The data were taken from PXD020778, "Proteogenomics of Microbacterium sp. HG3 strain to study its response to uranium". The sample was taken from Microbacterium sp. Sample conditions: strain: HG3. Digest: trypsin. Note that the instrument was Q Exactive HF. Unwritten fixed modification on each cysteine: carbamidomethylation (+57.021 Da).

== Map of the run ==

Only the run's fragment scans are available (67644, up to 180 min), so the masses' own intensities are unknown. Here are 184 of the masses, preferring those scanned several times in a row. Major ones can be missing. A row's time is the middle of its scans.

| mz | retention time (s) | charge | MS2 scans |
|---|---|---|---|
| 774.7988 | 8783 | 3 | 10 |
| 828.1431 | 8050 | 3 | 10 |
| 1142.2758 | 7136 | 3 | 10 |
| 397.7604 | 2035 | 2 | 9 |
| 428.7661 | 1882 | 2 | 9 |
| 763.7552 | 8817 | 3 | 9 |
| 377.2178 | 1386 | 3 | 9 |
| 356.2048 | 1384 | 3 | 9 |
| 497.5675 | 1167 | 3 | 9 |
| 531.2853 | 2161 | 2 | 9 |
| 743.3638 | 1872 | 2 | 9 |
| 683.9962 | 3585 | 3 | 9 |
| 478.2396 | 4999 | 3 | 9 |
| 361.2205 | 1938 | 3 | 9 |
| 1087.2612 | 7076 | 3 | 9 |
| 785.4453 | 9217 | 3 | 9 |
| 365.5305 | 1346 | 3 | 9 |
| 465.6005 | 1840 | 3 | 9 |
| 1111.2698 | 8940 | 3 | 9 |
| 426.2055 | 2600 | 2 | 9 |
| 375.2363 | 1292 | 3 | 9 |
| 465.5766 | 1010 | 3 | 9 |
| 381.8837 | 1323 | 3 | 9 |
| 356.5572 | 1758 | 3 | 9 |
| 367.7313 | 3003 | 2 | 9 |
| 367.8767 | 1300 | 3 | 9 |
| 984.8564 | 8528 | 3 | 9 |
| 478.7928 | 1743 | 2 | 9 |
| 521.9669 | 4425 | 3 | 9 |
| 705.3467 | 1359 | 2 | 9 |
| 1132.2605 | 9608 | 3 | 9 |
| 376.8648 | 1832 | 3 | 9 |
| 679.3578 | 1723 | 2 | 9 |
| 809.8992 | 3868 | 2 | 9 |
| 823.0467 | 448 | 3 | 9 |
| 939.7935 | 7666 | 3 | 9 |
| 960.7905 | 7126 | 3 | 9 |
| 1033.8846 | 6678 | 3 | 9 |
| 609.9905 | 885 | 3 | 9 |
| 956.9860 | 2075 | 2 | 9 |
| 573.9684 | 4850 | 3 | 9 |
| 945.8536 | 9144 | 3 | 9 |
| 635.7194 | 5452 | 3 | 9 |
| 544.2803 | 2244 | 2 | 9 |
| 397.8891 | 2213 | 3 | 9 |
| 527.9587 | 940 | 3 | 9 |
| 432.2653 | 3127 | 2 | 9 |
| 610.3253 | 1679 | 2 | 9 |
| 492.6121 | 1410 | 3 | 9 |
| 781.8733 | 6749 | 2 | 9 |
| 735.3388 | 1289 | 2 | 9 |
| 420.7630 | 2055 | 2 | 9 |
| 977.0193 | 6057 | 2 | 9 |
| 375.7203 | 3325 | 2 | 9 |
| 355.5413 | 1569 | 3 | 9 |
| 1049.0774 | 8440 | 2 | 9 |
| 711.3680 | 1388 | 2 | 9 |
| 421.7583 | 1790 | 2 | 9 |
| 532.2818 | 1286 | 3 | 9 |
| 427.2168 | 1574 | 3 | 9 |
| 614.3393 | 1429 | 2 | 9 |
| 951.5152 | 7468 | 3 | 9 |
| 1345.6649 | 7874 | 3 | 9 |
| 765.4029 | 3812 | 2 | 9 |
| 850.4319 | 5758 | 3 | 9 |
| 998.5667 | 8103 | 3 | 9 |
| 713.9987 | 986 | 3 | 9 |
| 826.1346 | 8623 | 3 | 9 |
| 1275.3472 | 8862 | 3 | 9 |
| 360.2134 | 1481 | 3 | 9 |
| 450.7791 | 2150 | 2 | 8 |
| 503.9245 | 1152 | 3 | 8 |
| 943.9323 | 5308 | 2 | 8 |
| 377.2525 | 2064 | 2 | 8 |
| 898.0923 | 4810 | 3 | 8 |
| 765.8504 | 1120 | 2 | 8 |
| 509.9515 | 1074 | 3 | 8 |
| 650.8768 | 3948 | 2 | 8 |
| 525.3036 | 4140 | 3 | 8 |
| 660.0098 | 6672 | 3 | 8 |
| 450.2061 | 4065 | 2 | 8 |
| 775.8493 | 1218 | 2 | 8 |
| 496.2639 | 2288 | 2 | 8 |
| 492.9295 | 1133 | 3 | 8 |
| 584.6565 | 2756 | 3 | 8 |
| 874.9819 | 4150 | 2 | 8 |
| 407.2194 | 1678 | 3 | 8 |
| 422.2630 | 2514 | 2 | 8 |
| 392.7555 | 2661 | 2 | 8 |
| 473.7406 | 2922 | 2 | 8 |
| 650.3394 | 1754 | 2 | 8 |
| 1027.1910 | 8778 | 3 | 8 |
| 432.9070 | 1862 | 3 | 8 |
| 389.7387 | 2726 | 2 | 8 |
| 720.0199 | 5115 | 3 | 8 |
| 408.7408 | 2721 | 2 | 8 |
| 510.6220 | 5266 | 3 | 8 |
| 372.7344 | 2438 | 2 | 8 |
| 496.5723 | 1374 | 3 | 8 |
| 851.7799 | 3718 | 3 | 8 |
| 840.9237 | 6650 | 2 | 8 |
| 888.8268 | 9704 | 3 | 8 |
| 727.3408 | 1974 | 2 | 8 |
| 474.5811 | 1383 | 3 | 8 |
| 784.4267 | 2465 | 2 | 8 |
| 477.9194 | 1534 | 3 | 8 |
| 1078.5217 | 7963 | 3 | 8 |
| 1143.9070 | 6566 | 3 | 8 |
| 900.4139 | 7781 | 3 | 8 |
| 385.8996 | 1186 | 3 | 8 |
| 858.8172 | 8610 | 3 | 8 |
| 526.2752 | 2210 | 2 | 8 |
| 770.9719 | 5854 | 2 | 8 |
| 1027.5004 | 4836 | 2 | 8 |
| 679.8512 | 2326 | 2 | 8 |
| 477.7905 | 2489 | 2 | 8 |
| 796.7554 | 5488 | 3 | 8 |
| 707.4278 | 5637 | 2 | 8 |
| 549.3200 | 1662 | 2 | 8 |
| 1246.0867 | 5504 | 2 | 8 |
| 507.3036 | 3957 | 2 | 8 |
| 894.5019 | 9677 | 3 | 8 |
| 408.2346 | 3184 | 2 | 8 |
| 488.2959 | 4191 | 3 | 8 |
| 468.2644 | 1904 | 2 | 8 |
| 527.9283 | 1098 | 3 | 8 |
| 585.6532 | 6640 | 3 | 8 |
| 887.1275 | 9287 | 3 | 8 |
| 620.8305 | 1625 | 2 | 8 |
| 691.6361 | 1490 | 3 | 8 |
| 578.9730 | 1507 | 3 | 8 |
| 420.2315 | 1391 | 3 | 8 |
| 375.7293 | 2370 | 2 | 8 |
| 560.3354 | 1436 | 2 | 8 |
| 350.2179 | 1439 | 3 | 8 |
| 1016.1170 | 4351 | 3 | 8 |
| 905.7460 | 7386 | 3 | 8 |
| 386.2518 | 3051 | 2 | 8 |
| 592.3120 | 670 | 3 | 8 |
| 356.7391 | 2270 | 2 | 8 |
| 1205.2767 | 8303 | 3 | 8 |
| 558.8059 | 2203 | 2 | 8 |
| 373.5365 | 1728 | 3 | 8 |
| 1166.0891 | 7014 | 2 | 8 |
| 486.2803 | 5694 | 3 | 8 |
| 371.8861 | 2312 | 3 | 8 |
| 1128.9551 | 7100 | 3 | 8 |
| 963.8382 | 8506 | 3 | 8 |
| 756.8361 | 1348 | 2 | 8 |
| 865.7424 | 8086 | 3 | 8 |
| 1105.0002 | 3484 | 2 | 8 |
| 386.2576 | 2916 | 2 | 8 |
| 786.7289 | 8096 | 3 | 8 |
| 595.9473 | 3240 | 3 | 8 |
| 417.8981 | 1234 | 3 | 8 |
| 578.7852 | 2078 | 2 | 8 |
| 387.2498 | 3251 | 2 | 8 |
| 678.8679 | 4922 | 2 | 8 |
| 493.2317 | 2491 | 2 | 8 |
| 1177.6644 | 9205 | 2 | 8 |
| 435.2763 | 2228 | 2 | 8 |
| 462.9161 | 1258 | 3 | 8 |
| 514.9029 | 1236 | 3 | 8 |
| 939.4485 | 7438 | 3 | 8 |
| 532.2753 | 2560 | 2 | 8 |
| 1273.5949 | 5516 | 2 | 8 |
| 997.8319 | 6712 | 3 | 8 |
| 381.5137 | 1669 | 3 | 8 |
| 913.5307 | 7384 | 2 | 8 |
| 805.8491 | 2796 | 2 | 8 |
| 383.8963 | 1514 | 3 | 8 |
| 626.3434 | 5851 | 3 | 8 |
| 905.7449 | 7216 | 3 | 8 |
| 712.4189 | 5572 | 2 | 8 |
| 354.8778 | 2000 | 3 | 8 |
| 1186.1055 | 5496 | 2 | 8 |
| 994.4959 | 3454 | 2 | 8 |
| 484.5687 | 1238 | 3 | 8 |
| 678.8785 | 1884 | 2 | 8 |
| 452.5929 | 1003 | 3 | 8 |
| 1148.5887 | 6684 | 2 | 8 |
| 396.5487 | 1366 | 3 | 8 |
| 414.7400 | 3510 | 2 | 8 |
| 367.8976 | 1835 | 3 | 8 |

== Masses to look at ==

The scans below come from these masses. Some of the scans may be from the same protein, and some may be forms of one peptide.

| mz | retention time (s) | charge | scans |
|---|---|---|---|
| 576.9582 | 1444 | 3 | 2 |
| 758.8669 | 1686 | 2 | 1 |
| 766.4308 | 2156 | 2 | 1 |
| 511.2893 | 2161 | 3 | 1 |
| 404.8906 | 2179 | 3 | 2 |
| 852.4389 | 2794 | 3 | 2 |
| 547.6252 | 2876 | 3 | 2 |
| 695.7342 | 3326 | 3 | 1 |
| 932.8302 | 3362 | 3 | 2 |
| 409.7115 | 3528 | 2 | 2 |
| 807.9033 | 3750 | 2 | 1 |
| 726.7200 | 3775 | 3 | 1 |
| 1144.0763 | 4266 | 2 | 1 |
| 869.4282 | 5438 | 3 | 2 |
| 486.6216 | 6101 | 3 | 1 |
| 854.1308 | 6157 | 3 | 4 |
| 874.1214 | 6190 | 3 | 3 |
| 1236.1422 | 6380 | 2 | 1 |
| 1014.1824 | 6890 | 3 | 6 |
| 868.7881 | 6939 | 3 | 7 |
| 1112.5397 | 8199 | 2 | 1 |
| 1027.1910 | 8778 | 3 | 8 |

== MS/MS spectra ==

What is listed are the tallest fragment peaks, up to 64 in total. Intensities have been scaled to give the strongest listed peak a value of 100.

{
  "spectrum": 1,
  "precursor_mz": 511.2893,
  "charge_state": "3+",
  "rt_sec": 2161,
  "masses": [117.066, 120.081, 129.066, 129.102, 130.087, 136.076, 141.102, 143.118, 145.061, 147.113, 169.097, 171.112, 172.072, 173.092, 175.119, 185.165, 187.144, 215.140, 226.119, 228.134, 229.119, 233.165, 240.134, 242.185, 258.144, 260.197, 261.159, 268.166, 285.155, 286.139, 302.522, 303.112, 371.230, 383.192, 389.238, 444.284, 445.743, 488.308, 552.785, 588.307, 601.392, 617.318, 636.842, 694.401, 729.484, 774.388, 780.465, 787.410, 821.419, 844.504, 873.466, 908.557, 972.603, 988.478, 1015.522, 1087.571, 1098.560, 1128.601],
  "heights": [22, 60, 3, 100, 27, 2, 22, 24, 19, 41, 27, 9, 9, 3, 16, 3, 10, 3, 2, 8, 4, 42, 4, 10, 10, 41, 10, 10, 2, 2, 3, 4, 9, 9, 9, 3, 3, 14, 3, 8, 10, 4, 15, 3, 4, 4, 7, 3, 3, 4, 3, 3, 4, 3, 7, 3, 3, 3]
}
Call: SGLNGMKDKLVELK (confidence 0.99)
Source protein: PspA/IM30 family protein (NMQ05_11045, A0ACD4B208, Microbacterium maritypicum)
Ions assigned: a2 117.066 | y1-H2O 129.102 | y1-NH3 130.087 | b2 145.061 | y1 147.113 | b3-H2O 240.134 | y2-H2O 242.185 | b3 258.144 | y2 260.197 | internal GLN 285.155 | internal NGM 303.112 | y3-H2O 371.230 | y3 389.238 | y4 488.308 | y5 601.392 | b12^2+ 636.842 | y12^2+ 694.401 | y6 729.484 | y7 844.504 | y8 972.603

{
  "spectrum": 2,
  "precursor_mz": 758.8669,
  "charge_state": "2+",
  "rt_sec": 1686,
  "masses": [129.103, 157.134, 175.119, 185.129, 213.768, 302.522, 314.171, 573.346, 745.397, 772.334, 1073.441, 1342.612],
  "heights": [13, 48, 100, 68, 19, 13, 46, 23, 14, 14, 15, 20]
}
Call: LAELDDDGDRIER (confidence 0.90)
Source protein: DNA repair protein RecN (recN, A0AAJ6AQU4, Microbacterium maritypicum)
Ions assigned: a2 157.134 | y1 175.119 | b2 185.129 | b3 314.171 | y4 573.346 | y6 745.397 | b7 772.334 | y9-NH3 1073.441 | b12 1342.612

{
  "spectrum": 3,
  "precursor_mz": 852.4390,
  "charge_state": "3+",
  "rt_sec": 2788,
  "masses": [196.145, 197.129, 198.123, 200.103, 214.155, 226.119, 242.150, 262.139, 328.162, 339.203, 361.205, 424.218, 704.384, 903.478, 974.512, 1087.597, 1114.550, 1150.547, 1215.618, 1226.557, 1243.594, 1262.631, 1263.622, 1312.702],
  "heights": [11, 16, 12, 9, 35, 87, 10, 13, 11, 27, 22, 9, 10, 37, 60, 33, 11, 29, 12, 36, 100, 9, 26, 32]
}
Call: QISAEREATGAEPQIAAQTEIVDK (confidence 0.90)
Source protein: PspA/IM30 family protein (NMQ05_11045, A0ACD4B208, Microbacterium maritypicum)
Ions assigned: internal PQ-CO 198.123 | internal AQ 200.103 | a2 214.155 | internal PQ 226.119 | b2 242.150 | y2 262.139 | internal PQI 339.203 | y3 361.205 | y6 704.384 | y8 903.478 | y9 974.512 | y10 1087.597 | b11 1114.550 | b12-NH3 1226.557 | b12 1243.594 | y12 1312.702

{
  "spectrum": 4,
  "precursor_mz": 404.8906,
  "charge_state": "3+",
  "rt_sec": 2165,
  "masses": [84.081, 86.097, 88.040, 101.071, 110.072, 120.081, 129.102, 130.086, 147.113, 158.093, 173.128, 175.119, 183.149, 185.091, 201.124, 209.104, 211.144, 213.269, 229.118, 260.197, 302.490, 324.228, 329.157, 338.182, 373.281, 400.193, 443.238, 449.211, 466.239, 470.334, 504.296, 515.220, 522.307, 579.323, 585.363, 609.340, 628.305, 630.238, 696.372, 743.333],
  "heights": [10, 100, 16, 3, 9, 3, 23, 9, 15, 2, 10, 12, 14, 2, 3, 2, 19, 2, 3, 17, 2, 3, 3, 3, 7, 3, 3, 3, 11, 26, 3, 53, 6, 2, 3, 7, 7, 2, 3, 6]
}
Call: GRDADIDPLLK (confidence 0.99)
Ions assigned: imm(K-NH3) 84.081 | imm(L/I) 86.097 | imm(D) 88.040 | y1-H2O 129.102 | y1-NH3 130.086 | y1 147.113 | internal PL-CO 183.149 | internal DI-CO 201.124 | internal PL 211.144 | internal DI 229.118 | y2 260.197 | internal PLL 324.228 | b3 329.157 | y3 373.281 | b4 400.193 | y4 470.334 | b5 515.220 | y5 585.363 | b6 628.305 | b7 743.333

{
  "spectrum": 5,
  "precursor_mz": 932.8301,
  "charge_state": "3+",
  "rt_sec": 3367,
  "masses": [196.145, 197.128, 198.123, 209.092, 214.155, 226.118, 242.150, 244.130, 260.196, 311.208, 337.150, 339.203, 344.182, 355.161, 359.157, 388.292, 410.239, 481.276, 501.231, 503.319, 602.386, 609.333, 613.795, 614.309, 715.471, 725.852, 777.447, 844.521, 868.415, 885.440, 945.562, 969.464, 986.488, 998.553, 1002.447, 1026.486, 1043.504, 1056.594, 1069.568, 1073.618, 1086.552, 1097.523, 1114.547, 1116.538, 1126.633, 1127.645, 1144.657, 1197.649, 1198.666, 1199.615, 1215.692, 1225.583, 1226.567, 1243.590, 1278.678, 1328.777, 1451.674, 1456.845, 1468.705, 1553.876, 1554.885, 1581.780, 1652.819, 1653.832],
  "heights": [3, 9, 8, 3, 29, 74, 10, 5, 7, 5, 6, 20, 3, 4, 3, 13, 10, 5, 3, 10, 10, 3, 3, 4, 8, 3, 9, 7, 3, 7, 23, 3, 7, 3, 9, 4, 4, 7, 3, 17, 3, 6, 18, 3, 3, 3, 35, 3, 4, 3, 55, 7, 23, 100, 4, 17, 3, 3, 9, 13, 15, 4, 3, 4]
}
Relative to scan 3, the neutral mass is about 241.17 Da heavier. Recurring here: that scan's b2, b11 and b12. Shifted by that mass: that scan's y2 to 503.319 (y4 here), y3 to 602.386 (y5 here), y6 to 945.562 (y8 here), y8 to 1144.657 (y10 here), y9 to 1215.692 (y11 here).
Call: QISAEREATGAEPQIAAQTEIVDKLK (confidence 0.99)
Source protein: PspA/IM30 family protein (NMQ05_11045, A0ACD4B208, Microbacterium maritypicum)
Ions assigned: internal PQ-CO 198.123 | a2 214.155 | internal PQ 226.118 | b2 242.150 | internal DK 244.130 | y2 260.196 | internal EPQ-H2O 337.150 | internal PQI 339.203 | internal TEI 344.182 | internal EPQ 355.161 | internal QTE 359.157 | y3 388.292 | internal PQIA 410.239 | internal PQIAA 481.276 | y4 503.319 | y5 602.386 | internal PQIAAQ 609.333 | y6 715.471 | b14-H2O^2+ 725.852 | y14^2+ 777.447 | b8-NH3 868.415 | b8 885.440 | y8 945.562 | b9-NH3 969.464 | b9 986.488 | b10-NH3 1026.486 | b10 1043.504 | y9-NH3 1056.594 | y9 1073.618 | a11 1086.552 | b11-NH3 1097.523 | b11 1114.547 | y10 1144.657 | y11-NH3 1198.666 | y11 1215.692 | b12-H2O 1225.583 | b12-NH3 1226.567 | b12 1243.590 | y12 1328.777 | b14-NH3 1451.674 | y13 1456.845 | b14 1468.705 | y14 1553.876 | y14 M+1 1554.885 | b15 1581.780 | b16 1652.819 | b16 M+1 1653.832

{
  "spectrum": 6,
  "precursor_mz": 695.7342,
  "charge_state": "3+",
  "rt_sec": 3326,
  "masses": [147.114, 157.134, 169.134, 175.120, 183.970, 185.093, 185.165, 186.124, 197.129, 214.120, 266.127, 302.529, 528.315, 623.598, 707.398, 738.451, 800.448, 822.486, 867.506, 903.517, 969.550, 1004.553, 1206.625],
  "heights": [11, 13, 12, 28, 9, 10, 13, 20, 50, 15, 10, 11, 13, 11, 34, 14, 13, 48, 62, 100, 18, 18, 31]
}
Call: NVKVSPIEITTPVTTTTGVK (confidence 0.90)
Ions assigned: y1 147.114 | internal PV-CO 169.134 | internal SP 185.093 | a2 186.124 | internal PV 197.129 | b2 214.120 | b5 528.315 | y7 707.398 | b7 738.451 | b8 867.506 | y9 903.517

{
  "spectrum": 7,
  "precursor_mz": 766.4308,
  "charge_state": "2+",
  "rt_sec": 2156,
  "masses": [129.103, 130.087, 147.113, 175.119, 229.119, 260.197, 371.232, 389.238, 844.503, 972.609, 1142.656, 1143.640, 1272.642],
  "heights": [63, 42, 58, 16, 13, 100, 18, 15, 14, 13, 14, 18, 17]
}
Same neutral mass as scan 1, at another charge and at about the same time. Shared peaks include that scan's y1, y2, y3, y7 and y8.
Call: SGLNGMKDKLVELK (confidence 0.90)
Source protein: PspA/IM30 family protein (NMQ05_11045, A0ACD4B208, Microbacterium maritypicum)
Ions assigned: y1-H2O 129.103 | y1-NH3 130.087 | y1 147.113 | internal VE 229.119 | y2 260.197 | y3-H2O 371.232 | y3 389.238 | y7 844.503 | y8 972.609 | y10-H2O 1142.656 | b11 1143.640 | b12 1272.642

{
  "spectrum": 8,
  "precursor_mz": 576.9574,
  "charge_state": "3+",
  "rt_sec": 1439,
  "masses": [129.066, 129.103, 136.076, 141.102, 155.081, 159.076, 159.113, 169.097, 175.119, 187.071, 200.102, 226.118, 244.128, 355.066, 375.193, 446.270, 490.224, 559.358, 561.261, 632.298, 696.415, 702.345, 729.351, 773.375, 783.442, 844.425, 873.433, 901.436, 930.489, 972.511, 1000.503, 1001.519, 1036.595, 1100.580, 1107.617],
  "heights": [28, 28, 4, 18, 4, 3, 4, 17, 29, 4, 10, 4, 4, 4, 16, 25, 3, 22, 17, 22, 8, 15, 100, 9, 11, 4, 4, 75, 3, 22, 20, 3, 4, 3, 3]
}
Call: TRESLDAAGVPAADAER (confidence 0.99)
Ions assigned: internal AG 129.066 | internal PA-CO 141.102 | internal DA-CO 159.076 | internal PA 169.097 | y1 175.119 | internal DA 187.071 | internal AAG 200.102 | y4 490.224 | y5 561.261 | y6 632.298 | b6 702.345 | y7 729.351 | b7 773.375 | b9 901.436 | a10 972.511 | b10 1000.503

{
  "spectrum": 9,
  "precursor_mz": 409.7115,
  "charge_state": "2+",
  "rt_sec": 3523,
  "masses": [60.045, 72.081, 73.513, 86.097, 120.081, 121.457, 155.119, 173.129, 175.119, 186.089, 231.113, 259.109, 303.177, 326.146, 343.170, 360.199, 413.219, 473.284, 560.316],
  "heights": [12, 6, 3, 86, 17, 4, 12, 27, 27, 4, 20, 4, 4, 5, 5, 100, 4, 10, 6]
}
Call: [Gln->pyro-Glu]-QFSIGQR (confidence 0.99)
Ions assigned: imm(S) 60.045 | imm(L/I) 86.097 | imm(F) 120.081 | y1 175.119 | internal GQ 186.089 | a2 231.113 | b2 259.109 | y2 303.177 | y3-NH3 343.170 | y3 360.199 | y4 473.284 | y5 560.316

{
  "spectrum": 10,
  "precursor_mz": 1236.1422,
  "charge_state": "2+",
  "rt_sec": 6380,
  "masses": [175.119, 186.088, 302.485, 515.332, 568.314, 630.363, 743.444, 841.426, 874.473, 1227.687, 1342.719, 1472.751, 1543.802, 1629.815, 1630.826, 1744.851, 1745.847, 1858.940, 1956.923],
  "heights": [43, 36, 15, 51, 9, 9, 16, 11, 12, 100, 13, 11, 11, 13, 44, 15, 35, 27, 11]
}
Call: ANINSLLDSAEDPQKMIDQLVR selected as M+1 (confidence 0.85) or ANIN[Deamidated]SLLDSAEDPQKMIDQLVR (confidence 0.05)
Either deamidation, or the instrument picked a heavier isotope.
Source protein: PspA/IM30 family protein (NMQ05_11045, A0ACD4B208, Microbacterium maritypicum)
Ions assigned for the first candidate: y1 175.119 | b2 186.088 | y4 515.332 | y5 630.363 | y6 743.444 | y7 874.473 | y10 1227.687 | y11 1342.719 | y14 1629.815 | y14 M+1 1630.826 | y15 1744.851 | y15 M+1 1745.847

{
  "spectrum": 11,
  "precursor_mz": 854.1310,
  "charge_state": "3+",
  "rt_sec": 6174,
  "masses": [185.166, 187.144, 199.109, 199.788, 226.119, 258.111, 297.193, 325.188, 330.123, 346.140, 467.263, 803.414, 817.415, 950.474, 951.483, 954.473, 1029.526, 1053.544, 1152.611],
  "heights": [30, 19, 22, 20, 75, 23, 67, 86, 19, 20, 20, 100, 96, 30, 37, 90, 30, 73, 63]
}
Call: AAPAGVLSSLAEELVVVHGQSEQLR (confidence 0.60)
Source protein: DNA repair protein RecN (recN, A0AAJ6AQU4, Microbacterium maritypicum), if the peptide is right
Ions assigned: internal PAG 226.119 | internal EQ 258.111 | internal PAGV 325.188 | b6 467.263 | y14-NH3^2+ 803.414 | y7 817.415 | y8 954.473 | y9 1053.544 | y10 1152.611

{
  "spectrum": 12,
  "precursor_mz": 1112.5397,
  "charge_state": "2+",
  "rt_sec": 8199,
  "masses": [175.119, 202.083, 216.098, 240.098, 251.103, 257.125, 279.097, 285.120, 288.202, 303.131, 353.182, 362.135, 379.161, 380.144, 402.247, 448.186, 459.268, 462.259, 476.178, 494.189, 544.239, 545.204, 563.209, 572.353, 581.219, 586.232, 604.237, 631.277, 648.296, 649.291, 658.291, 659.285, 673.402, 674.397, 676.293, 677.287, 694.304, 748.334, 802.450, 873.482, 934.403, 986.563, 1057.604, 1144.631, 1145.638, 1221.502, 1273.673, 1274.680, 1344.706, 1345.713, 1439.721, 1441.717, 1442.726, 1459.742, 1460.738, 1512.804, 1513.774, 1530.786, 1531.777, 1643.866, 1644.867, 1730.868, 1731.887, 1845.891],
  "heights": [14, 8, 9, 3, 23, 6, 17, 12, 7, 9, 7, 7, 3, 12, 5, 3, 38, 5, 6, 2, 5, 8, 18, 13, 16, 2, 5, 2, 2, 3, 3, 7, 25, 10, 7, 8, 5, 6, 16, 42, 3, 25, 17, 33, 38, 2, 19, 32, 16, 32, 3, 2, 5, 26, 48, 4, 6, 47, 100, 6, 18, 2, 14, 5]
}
Call: DYTNSIADAESAIAETIGNLR (confidence 0.99)
Source protein: PspA/IM30 family protein (NMQ05_11045, A0ACD4B208, Microbacterium maritypicum)
Ions assigned: y1 175.119 | internal NS 202.083 | internal TN 216.098 | a2 251.103 | b2 279.097 | internal TNS-H2O 285.120 | y2 288.202 | internal TNS 303.131 | b3-H2O 362.135 | internal YTN 379.161 | b3 380.144 | y3 402.247 | y4 459.268 | b4-H2O 476.178 | b4 494.189 | b5-H2O 563.209 | y5 572.353 | b5 581.219 | y6 673.402 | b6-H2O 676.293 | b6-NH3 677.287 | b6 694.304 | y7 802.450 | y8 873.482 | y9 986.563 | y10 1057.604 | y11 1144.631 | y11 M+1 1145.638 | b12-NH3 1221.502 | y12 1273.673 | y13 1344.706 | y14-H2O 1441.717 | y14-NH3 1442.726 | y14 1459.742 | y15-NH3 1513.774 | y15 1530.786 | y16 1643.866 | y17 1730.868

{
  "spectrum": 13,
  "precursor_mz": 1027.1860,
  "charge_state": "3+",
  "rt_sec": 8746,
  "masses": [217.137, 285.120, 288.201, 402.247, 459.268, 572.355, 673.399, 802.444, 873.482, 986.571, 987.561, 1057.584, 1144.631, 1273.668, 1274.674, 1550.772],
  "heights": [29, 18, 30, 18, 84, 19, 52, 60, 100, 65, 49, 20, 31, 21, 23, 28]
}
Against scan 12, this peptide measures about 855.47 Da heavier. Recurring here: that scan's y4, y5, y6, y7, y8, y9, y11 and y12.
Call: MIDQLVRDYTNSIADAESAIAETIGNLR (confidence 0.90)
Source protein: PspA/IM30 family protein (NMQ05_11045, A0ACD4B208, Microbacterium maritypicum)
Ions assigned: a2 217.137 | y2 288.201 | y3 402.247 | y4 459.268 | y5 572.355 | y6 673.399 | y7 802.444 | y8 873.482 | y9 986.571 | y11 1144.631 | y12 1273.668 | y12 M+1 1274.674

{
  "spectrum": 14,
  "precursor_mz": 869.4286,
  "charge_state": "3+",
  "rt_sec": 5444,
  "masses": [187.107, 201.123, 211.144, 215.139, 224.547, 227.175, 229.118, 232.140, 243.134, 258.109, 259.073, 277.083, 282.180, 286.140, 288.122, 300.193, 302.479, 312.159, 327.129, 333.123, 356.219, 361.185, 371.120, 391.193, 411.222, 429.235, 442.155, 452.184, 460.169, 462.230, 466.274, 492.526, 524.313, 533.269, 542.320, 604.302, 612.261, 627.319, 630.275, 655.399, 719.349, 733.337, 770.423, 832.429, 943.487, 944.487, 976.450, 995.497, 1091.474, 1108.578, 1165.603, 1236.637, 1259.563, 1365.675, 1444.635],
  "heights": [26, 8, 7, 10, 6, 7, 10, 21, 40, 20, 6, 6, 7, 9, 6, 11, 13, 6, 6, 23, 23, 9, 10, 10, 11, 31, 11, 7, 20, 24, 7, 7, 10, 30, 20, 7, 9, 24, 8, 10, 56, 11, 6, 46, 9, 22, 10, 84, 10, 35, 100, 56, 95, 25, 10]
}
Call: no reliable match

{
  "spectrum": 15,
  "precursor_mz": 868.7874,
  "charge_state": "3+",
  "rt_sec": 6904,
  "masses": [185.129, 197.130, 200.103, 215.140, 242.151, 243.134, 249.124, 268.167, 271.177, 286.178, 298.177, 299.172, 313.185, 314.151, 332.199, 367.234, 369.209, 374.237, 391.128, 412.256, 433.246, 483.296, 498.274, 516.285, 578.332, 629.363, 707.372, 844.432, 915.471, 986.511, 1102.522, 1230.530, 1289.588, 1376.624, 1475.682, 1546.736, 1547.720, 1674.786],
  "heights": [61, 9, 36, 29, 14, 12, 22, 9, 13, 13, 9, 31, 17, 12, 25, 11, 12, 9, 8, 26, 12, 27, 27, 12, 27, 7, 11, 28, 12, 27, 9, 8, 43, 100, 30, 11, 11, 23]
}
Call: ALFTTIAVLGAAVSGMDAAHEGFQVK (confidence 0.99)
Ions assigned: b2 185.129 | internal TI-H2O 197.130 | internal GAA 200.103 | internal TI 215.140 | internal LGA 242.151 | internal FT 249.124 | internal TIA-H2O 268.167 | internal TIA 286.178 | internal GAAV 299.172 | b3 332.199 | y3 374.237 | internal SGMD 391.128 | b4 433.246 | b5-H2O 516.285 | y5 578.332 | b6-H2O 629.363 | y6 707.372 | y7 844.432 | y8 915.471 | y9 986.511 | y12 1289.588 | y13 1376.624 | y14 1475.682 | y15 1546.736 | y17 1674.786

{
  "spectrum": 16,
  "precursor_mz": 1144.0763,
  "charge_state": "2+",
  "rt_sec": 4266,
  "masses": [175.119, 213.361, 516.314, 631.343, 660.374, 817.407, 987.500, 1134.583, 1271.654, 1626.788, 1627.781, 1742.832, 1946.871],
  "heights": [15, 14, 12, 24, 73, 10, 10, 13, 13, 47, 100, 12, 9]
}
Call: KVLGFDPEEHFAVADDVIER selected as M+1 (confidence 0.90)
Ions assigned: y1 175.119 | y4 516.314 | y5 631.343 | b6 660.374 | y7 817.407 | y10 1134.583 | y14 1626.788 | y14 M+1 1627.781

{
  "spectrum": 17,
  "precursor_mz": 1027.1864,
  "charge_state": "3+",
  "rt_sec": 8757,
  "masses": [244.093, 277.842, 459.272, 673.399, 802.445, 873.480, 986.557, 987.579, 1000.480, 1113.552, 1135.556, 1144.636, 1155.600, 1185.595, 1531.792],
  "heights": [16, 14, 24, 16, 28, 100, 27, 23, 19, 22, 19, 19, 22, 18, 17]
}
The same precursor as scan 13 and at about the same time. Recurring here: that scan's y4, y6, y7, y8, y9 and y11.
Call: MIDQLVRDYTNSIADAESAIAETIGNLR (confidence 0.60)
Source protein: PspA/IM30 family protein (NMQ05_11045, A0ACD4B208, Microbacterium maritypicum), if the peptide is right
Ions assigned: internal DQ 244.093 | y4 459.272 | y6 673.399 | y7 802.445 | y8 873.480 | y9 986.557 | y11 1144.636

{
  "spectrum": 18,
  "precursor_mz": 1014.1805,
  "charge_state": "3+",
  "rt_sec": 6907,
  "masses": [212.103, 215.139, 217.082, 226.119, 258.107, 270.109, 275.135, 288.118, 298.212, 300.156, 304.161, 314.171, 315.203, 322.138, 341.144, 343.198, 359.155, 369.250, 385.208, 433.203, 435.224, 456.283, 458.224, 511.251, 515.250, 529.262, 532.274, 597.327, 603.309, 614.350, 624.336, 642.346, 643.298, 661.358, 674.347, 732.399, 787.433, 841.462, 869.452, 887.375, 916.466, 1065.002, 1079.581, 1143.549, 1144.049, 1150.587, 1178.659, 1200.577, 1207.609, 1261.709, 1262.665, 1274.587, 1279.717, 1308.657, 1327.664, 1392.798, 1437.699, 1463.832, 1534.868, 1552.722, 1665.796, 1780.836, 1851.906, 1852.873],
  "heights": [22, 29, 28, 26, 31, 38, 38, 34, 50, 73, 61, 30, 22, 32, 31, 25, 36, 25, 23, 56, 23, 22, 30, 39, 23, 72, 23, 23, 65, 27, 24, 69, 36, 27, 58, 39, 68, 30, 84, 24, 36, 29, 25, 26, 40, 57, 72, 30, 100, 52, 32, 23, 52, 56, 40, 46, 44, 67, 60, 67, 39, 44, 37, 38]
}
Call: IADTAGLLSAYLADLDETGPHELAAVEER (confidence 0.98)
Source protein: DNA repair protein RecN (recN, A0AAJ6AQU4, Microbacterium maritypicum)
Ions assigned: internal DT 217.082 | internal ADT-H2O 270.109 | internal ADT 288.118 | b3 300.156 | y2 304.161 | internal ELA 314.171 | internal SAY 322.138 | internal TAGL 343.198 | internal ADTA 359.155 | internal ELAA 385.208 | y3 433.203 | internal LSAY 435.224 | b6-H2O 511.251 | y4-NH3 515.250 | b6 529.262 | y4 532.274 | y5 603.309 | a7 614.350 | b7-H2O 624.336 | b7 642.346 | y6 674.347 | y7 787.433 | y8 916.466 | y21^2+ 1143.549 | y21^2+ M+1 1144.049 | y10 1150.587 | y11 1207.609 | y12 1308.657 | y13 1437.699 | y14 1552.722 | y15 1665.796 | y16 1780.836
Looks chimeric with: AILAEYAHPLVTLAATMDEGADKAAELANA, 3+, precursor 1014.18. Ions: y3 275.135 | b3 298.212 | b4 369.250 | b6 661.358 | b8 869.452 | b11 1178.659 | y13 1274.587 | b13 1392.798 | b14 1463.832 | b15 1534.868

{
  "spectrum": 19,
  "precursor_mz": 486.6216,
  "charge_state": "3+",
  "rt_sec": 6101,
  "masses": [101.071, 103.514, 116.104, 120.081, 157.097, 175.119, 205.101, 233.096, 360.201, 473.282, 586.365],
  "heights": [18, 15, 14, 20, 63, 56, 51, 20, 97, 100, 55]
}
Call: TMVVTGLGLLLGQR (confidence 0.90)
Source protein: DNA repair protein RecN (recN, A0AAJ6AQU4, Microbacterium maritypicum)
Ions assigned: imm(Q) 101.071 | y1 175.119 | a2 205.101 | b2 233.096 | y3 360.201 | y4 473.282 | y5 586.365

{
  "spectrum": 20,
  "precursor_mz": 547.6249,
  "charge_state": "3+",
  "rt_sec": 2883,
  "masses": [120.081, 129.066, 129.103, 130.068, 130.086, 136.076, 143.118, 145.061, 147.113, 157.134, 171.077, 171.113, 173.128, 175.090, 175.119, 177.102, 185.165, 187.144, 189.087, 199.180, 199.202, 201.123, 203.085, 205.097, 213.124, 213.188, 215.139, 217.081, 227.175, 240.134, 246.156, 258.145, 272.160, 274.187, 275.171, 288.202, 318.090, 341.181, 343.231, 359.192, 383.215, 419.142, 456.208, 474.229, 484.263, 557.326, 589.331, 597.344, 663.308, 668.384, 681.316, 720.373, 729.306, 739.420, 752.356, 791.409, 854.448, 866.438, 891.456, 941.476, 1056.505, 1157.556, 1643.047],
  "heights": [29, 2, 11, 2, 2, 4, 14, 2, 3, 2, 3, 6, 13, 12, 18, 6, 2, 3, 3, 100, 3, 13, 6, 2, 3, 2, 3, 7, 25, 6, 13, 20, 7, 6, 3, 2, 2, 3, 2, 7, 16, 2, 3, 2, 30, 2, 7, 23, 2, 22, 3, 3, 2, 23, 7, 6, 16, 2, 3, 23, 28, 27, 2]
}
Call: LLSGLTDSDAALTHAR (confidence 0.99)
Source protein: a variant or close relative of DNA repair protein RecN (recN, A0AAJ6AQU4, Microbacterium maritypicum)
Ions assigned: internal GL-CO 143.118 | internal SG 145.061 | internal GL 171.113 | internal LS-CO 173.128 | y1 175.119 | internal LT-CO 187.144 | internal TD-CO 189.087 | a2 199.180 | internal LS 201.123 | internal LT 215.139 | internal TD 217.081 | b2 227.175 | internal LSG-H2O 240.134 | y2 246.156 | internal LSG 258.145 | internal GLT 272.160 | internal SGLT 359.192 | y3 383.215 | internal TDSD 419.142 | y4 484.263 | y5 597.344 | y6 668.384 | y7 739.420 | y8 854.448 | y9 941.476 | y10 1056.505 | y11 1157.556

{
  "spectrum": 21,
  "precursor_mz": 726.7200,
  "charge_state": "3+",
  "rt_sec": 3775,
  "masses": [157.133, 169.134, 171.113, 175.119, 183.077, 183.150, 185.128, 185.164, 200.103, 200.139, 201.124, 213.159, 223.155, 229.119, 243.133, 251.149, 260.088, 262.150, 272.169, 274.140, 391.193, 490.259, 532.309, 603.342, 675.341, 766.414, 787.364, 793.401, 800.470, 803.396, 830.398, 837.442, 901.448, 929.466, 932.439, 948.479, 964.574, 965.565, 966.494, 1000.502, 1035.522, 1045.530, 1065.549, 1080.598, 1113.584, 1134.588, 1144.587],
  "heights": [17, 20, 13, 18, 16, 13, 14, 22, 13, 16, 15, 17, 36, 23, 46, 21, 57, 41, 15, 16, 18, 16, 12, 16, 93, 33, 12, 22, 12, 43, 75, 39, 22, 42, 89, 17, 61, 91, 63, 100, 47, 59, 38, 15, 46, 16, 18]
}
Call: LTGRSDEAVALVEAYAKEQK (confidence 0.90)
Ions assigned: y4 532.309 | y5 603.342 | y6 766.414 | b8 830.398 | y7 837.442 | b9 929.466 | y8-H2O 948.479 | y8 966.494 | b10 1000.502 | y9 1065.549 | b11 1113.584
Looks chimeric with: NPKPCPVLEVIEQGQVESR, 3+, precursor 727.05. Ions: y1 175.119 | y2 262.150 | y3 391.193 | y4 490.259 | y6 675.341 | b7 793.401 | y7 803.396 | y8 932.439 | b9 1035.522 | y9 1045.530 | b10 1134.588 | y10 1144.587

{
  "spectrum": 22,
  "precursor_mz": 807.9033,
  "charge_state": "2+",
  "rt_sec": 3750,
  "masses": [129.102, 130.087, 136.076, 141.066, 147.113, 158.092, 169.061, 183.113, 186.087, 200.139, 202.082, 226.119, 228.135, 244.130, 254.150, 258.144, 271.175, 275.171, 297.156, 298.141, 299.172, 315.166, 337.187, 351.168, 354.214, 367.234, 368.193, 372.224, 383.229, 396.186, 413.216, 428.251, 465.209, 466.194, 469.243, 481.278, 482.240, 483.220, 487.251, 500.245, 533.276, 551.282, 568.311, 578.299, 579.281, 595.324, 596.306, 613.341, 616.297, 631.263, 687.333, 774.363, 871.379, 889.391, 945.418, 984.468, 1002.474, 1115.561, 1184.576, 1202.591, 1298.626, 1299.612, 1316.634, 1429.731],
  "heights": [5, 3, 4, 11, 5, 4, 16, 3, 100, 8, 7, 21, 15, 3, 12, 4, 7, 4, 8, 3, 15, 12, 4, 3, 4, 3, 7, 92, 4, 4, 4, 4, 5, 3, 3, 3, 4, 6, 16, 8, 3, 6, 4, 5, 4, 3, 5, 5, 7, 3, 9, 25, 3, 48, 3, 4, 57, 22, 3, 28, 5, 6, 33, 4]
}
Call: ANINSLLDSAEDPQK (confidence 0.99)
Source protein: PspA/IM30 family protein (NMQ05_11045, A0ACD4B208, Microbacterium maritypicum)
Ions assigned: y1-H2O 129.102 | y1-NH3 130.087 | y1 147.113 | a2 158.092 | b2-NH3 169.061 | b2 186.087 | internal NI-CO 200.139 | internal NS 202.082 | internal PQ 226.119 | internal NI 228.135 | y2-NH3 258.144 | a3 271.175 | y2 275.171 | internal INS-H2O 297.156 | b3 299.172 | internal INS 315.166 | y3-H2O 354.214 | y3 372.224 | b4-NH3 396.186 | b4 413.216 | internal INSL 428.251 | y4-H2O 469.243 | b5-H2O 482.240 | b5-NH3 483.220 | y4 487.251 | b5 500.245 | b6-H2O 595.324 | b6-NH3 596.306 | y5 616.297 | y6 687.333 | y7 774.363 | y8-H2O 871.379 | y8 889.391 | y9-H2O 984.468 | y9 1002.474 | y10 1115.561 | y11-H2O 1184.576 | y11 1202.591 | y12-H2O 1298.626 | y12-NH3 1299.612 | y12 1316.634

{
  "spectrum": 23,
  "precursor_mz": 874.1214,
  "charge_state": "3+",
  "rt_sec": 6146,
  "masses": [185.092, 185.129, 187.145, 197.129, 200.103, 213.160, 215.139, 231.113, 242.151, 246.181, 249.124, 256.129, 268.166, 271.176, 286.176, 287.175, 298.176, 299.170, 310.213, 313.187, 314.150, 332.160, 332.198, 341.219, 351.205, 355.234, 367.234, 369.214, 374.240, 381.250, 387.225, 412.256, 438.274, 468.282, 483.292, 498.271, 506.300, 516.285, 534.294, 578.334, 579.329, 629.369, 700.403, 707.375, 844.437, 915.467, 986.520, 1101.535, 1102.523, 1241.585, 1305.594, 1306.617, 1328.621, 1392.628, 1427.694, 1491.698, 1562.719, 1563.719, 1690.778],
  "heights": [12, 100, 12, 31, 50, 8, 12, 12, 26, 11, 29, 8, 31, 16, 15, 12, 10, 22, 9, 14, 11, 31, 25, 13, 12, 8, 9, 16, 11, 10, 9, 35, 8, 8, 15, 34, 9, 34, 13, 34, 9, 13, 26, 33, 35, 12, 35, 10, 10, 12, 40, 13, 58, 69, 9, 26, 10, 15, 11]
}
Against scan 15, this peptide measures about 16.00 Da heavier. The peaks in common include that scan's b2, b3, y3, y5, y6, y7, y8 and y9. Moved by the same mass: scan 15's y12 to 1305.594, y13 to 1392.628, y14 to 1491.698, y15 to 1562.719, y17 to 1690.778.
Call: ALFTTIAVLGAAVSGM[Oxidation]DAAHEGFQVK (confidence 0.99)
Ions assigned: b2 185.129 | internal TI-CO 187.145 | internal TI-H2O 197.129 | internal GAA 200.103 | internal VL 213.160 | internal TI 215.139 | internal FT-H2O 231.113 | internal LGA 242.151 | y2 246.181 | internal FT 249.124 | internal TIA-H2O 268.166 | internal TIA 286.176 | internal GAAV 299.170 | internal LGAA 313.187 | b3 332.198 | internal AVLG 341.219 | y3 374.240 | internal TTIA 387.225 | a5 506.300 | b5-H2O 516.285 | b5 534.294 | y5 578.334 | b6-H2O 629.369 | b7-H2O 700.403 | y6 707.375 | y7 844.437 | y8 915.467 | y9 986.520 | y10 1101.535 | y12 1305.594 | y13-CH4SO 1328.621 | y13 1392.628 | y14-CH4SO 1427.694 | y14 1491.698 | y15 1562.719 | y15 M+1 1563.719 | y17 1690.778

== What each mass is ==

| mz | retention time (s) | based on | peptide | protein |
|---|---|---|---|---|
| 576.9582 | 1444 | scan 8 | TRESLDAAGVPAADAER | - |
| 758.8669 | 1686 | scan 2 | LAELDDDGDRIER | recN |
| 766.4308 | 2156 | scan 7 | SGLNGMKDKLVELK | PspA/IM30 family protein (A0ACD4B208) |
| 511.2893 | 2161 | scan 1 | SGLNGMKDKLVELK | PspA/IM30 family protein (A0ACD4B208) |
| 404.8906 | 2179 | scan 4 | GRDADIDPLLK | - |
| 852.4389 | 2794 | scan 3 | QISAEREATGAEPQIAAQTEIVDK | PspA/IM30 family protein (A0ACD4B208) |
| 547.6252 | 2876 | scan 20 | LLSGLTDSDAALTHAR | a variant or close relative of recN |
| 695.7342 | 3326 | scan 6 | NVKVSPIEITTPVTTTTGVK | - |
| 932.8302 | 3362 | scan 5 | QISAEREATGAEPQIAAQTEIVDKLK | PspA/IM30 family protein (A0ACD4B208) |
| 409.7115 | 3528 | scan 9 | [Gln->pyro-Glu]-QFSIGQR | - |
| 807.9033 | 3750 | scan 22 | ANINSLLDSAEDPQK | PspA/IM30 family protein (A0ACD4B208) |
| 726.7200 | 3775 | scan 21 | LTGRSDEAVALVEAYAKEQK | - |
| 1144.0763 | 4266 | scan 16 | KVLGFDPEEHFAVADDVIER selected as M+1 | - |
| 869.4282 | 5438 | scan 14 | not assigned | - |
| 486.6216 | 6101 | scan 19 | TMVVTGLGLLLGQR | recN |
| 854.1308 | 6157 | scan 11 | AAPAGVLSSLAEELVVVHGQSEQLR (uncertain) | recN, if the peptide is right |
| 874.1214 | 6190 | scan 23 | ALFTTIAVLGAAVSGM[Oxidation]DAAHEGFQVK | - |
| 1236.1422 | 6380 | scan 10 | ANINSLLDSAEDPQKMIDQLVR selected as M+1 | PspA/IM30 family protein (A0ACD4B208) |
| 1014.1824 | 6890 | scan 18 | IADTAGLLSAYLADLDETGPHELAAVEER | recN |
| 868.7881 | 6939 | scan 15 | ALFTTIAVLGAAVSGMDAAHEGFQVK | - |
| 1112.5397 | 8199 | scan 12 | DYTNSIADAESAIAETIGNLR | PspA/IM30 family protein (A0ACD4B208) |
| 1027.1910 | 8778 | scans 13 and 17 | MIDQLVRDYTNSIADAESAIAETIGNLR | PspA/IM30 family protein (A0ACD4B208) |

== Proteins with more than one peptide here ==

- Scans 1, 3, 5, 7, 10, 12, 13 and 22: 7 peptides of PspA/IM30 family protein (NMQ05_11045, A0ACD4B208, Microbacterium maritypicum). These scans cover residues 16-58 and 111-150 of its 247 residues. Scan 17 may belong here too.
- Scans 2, 18, 19 and 20: 4 peptides of DNA repair protein RecN (recN, A0AAJ6AQU4, Microbacterium maritypicum) or of its close relatives. Scan 11 may belong here too.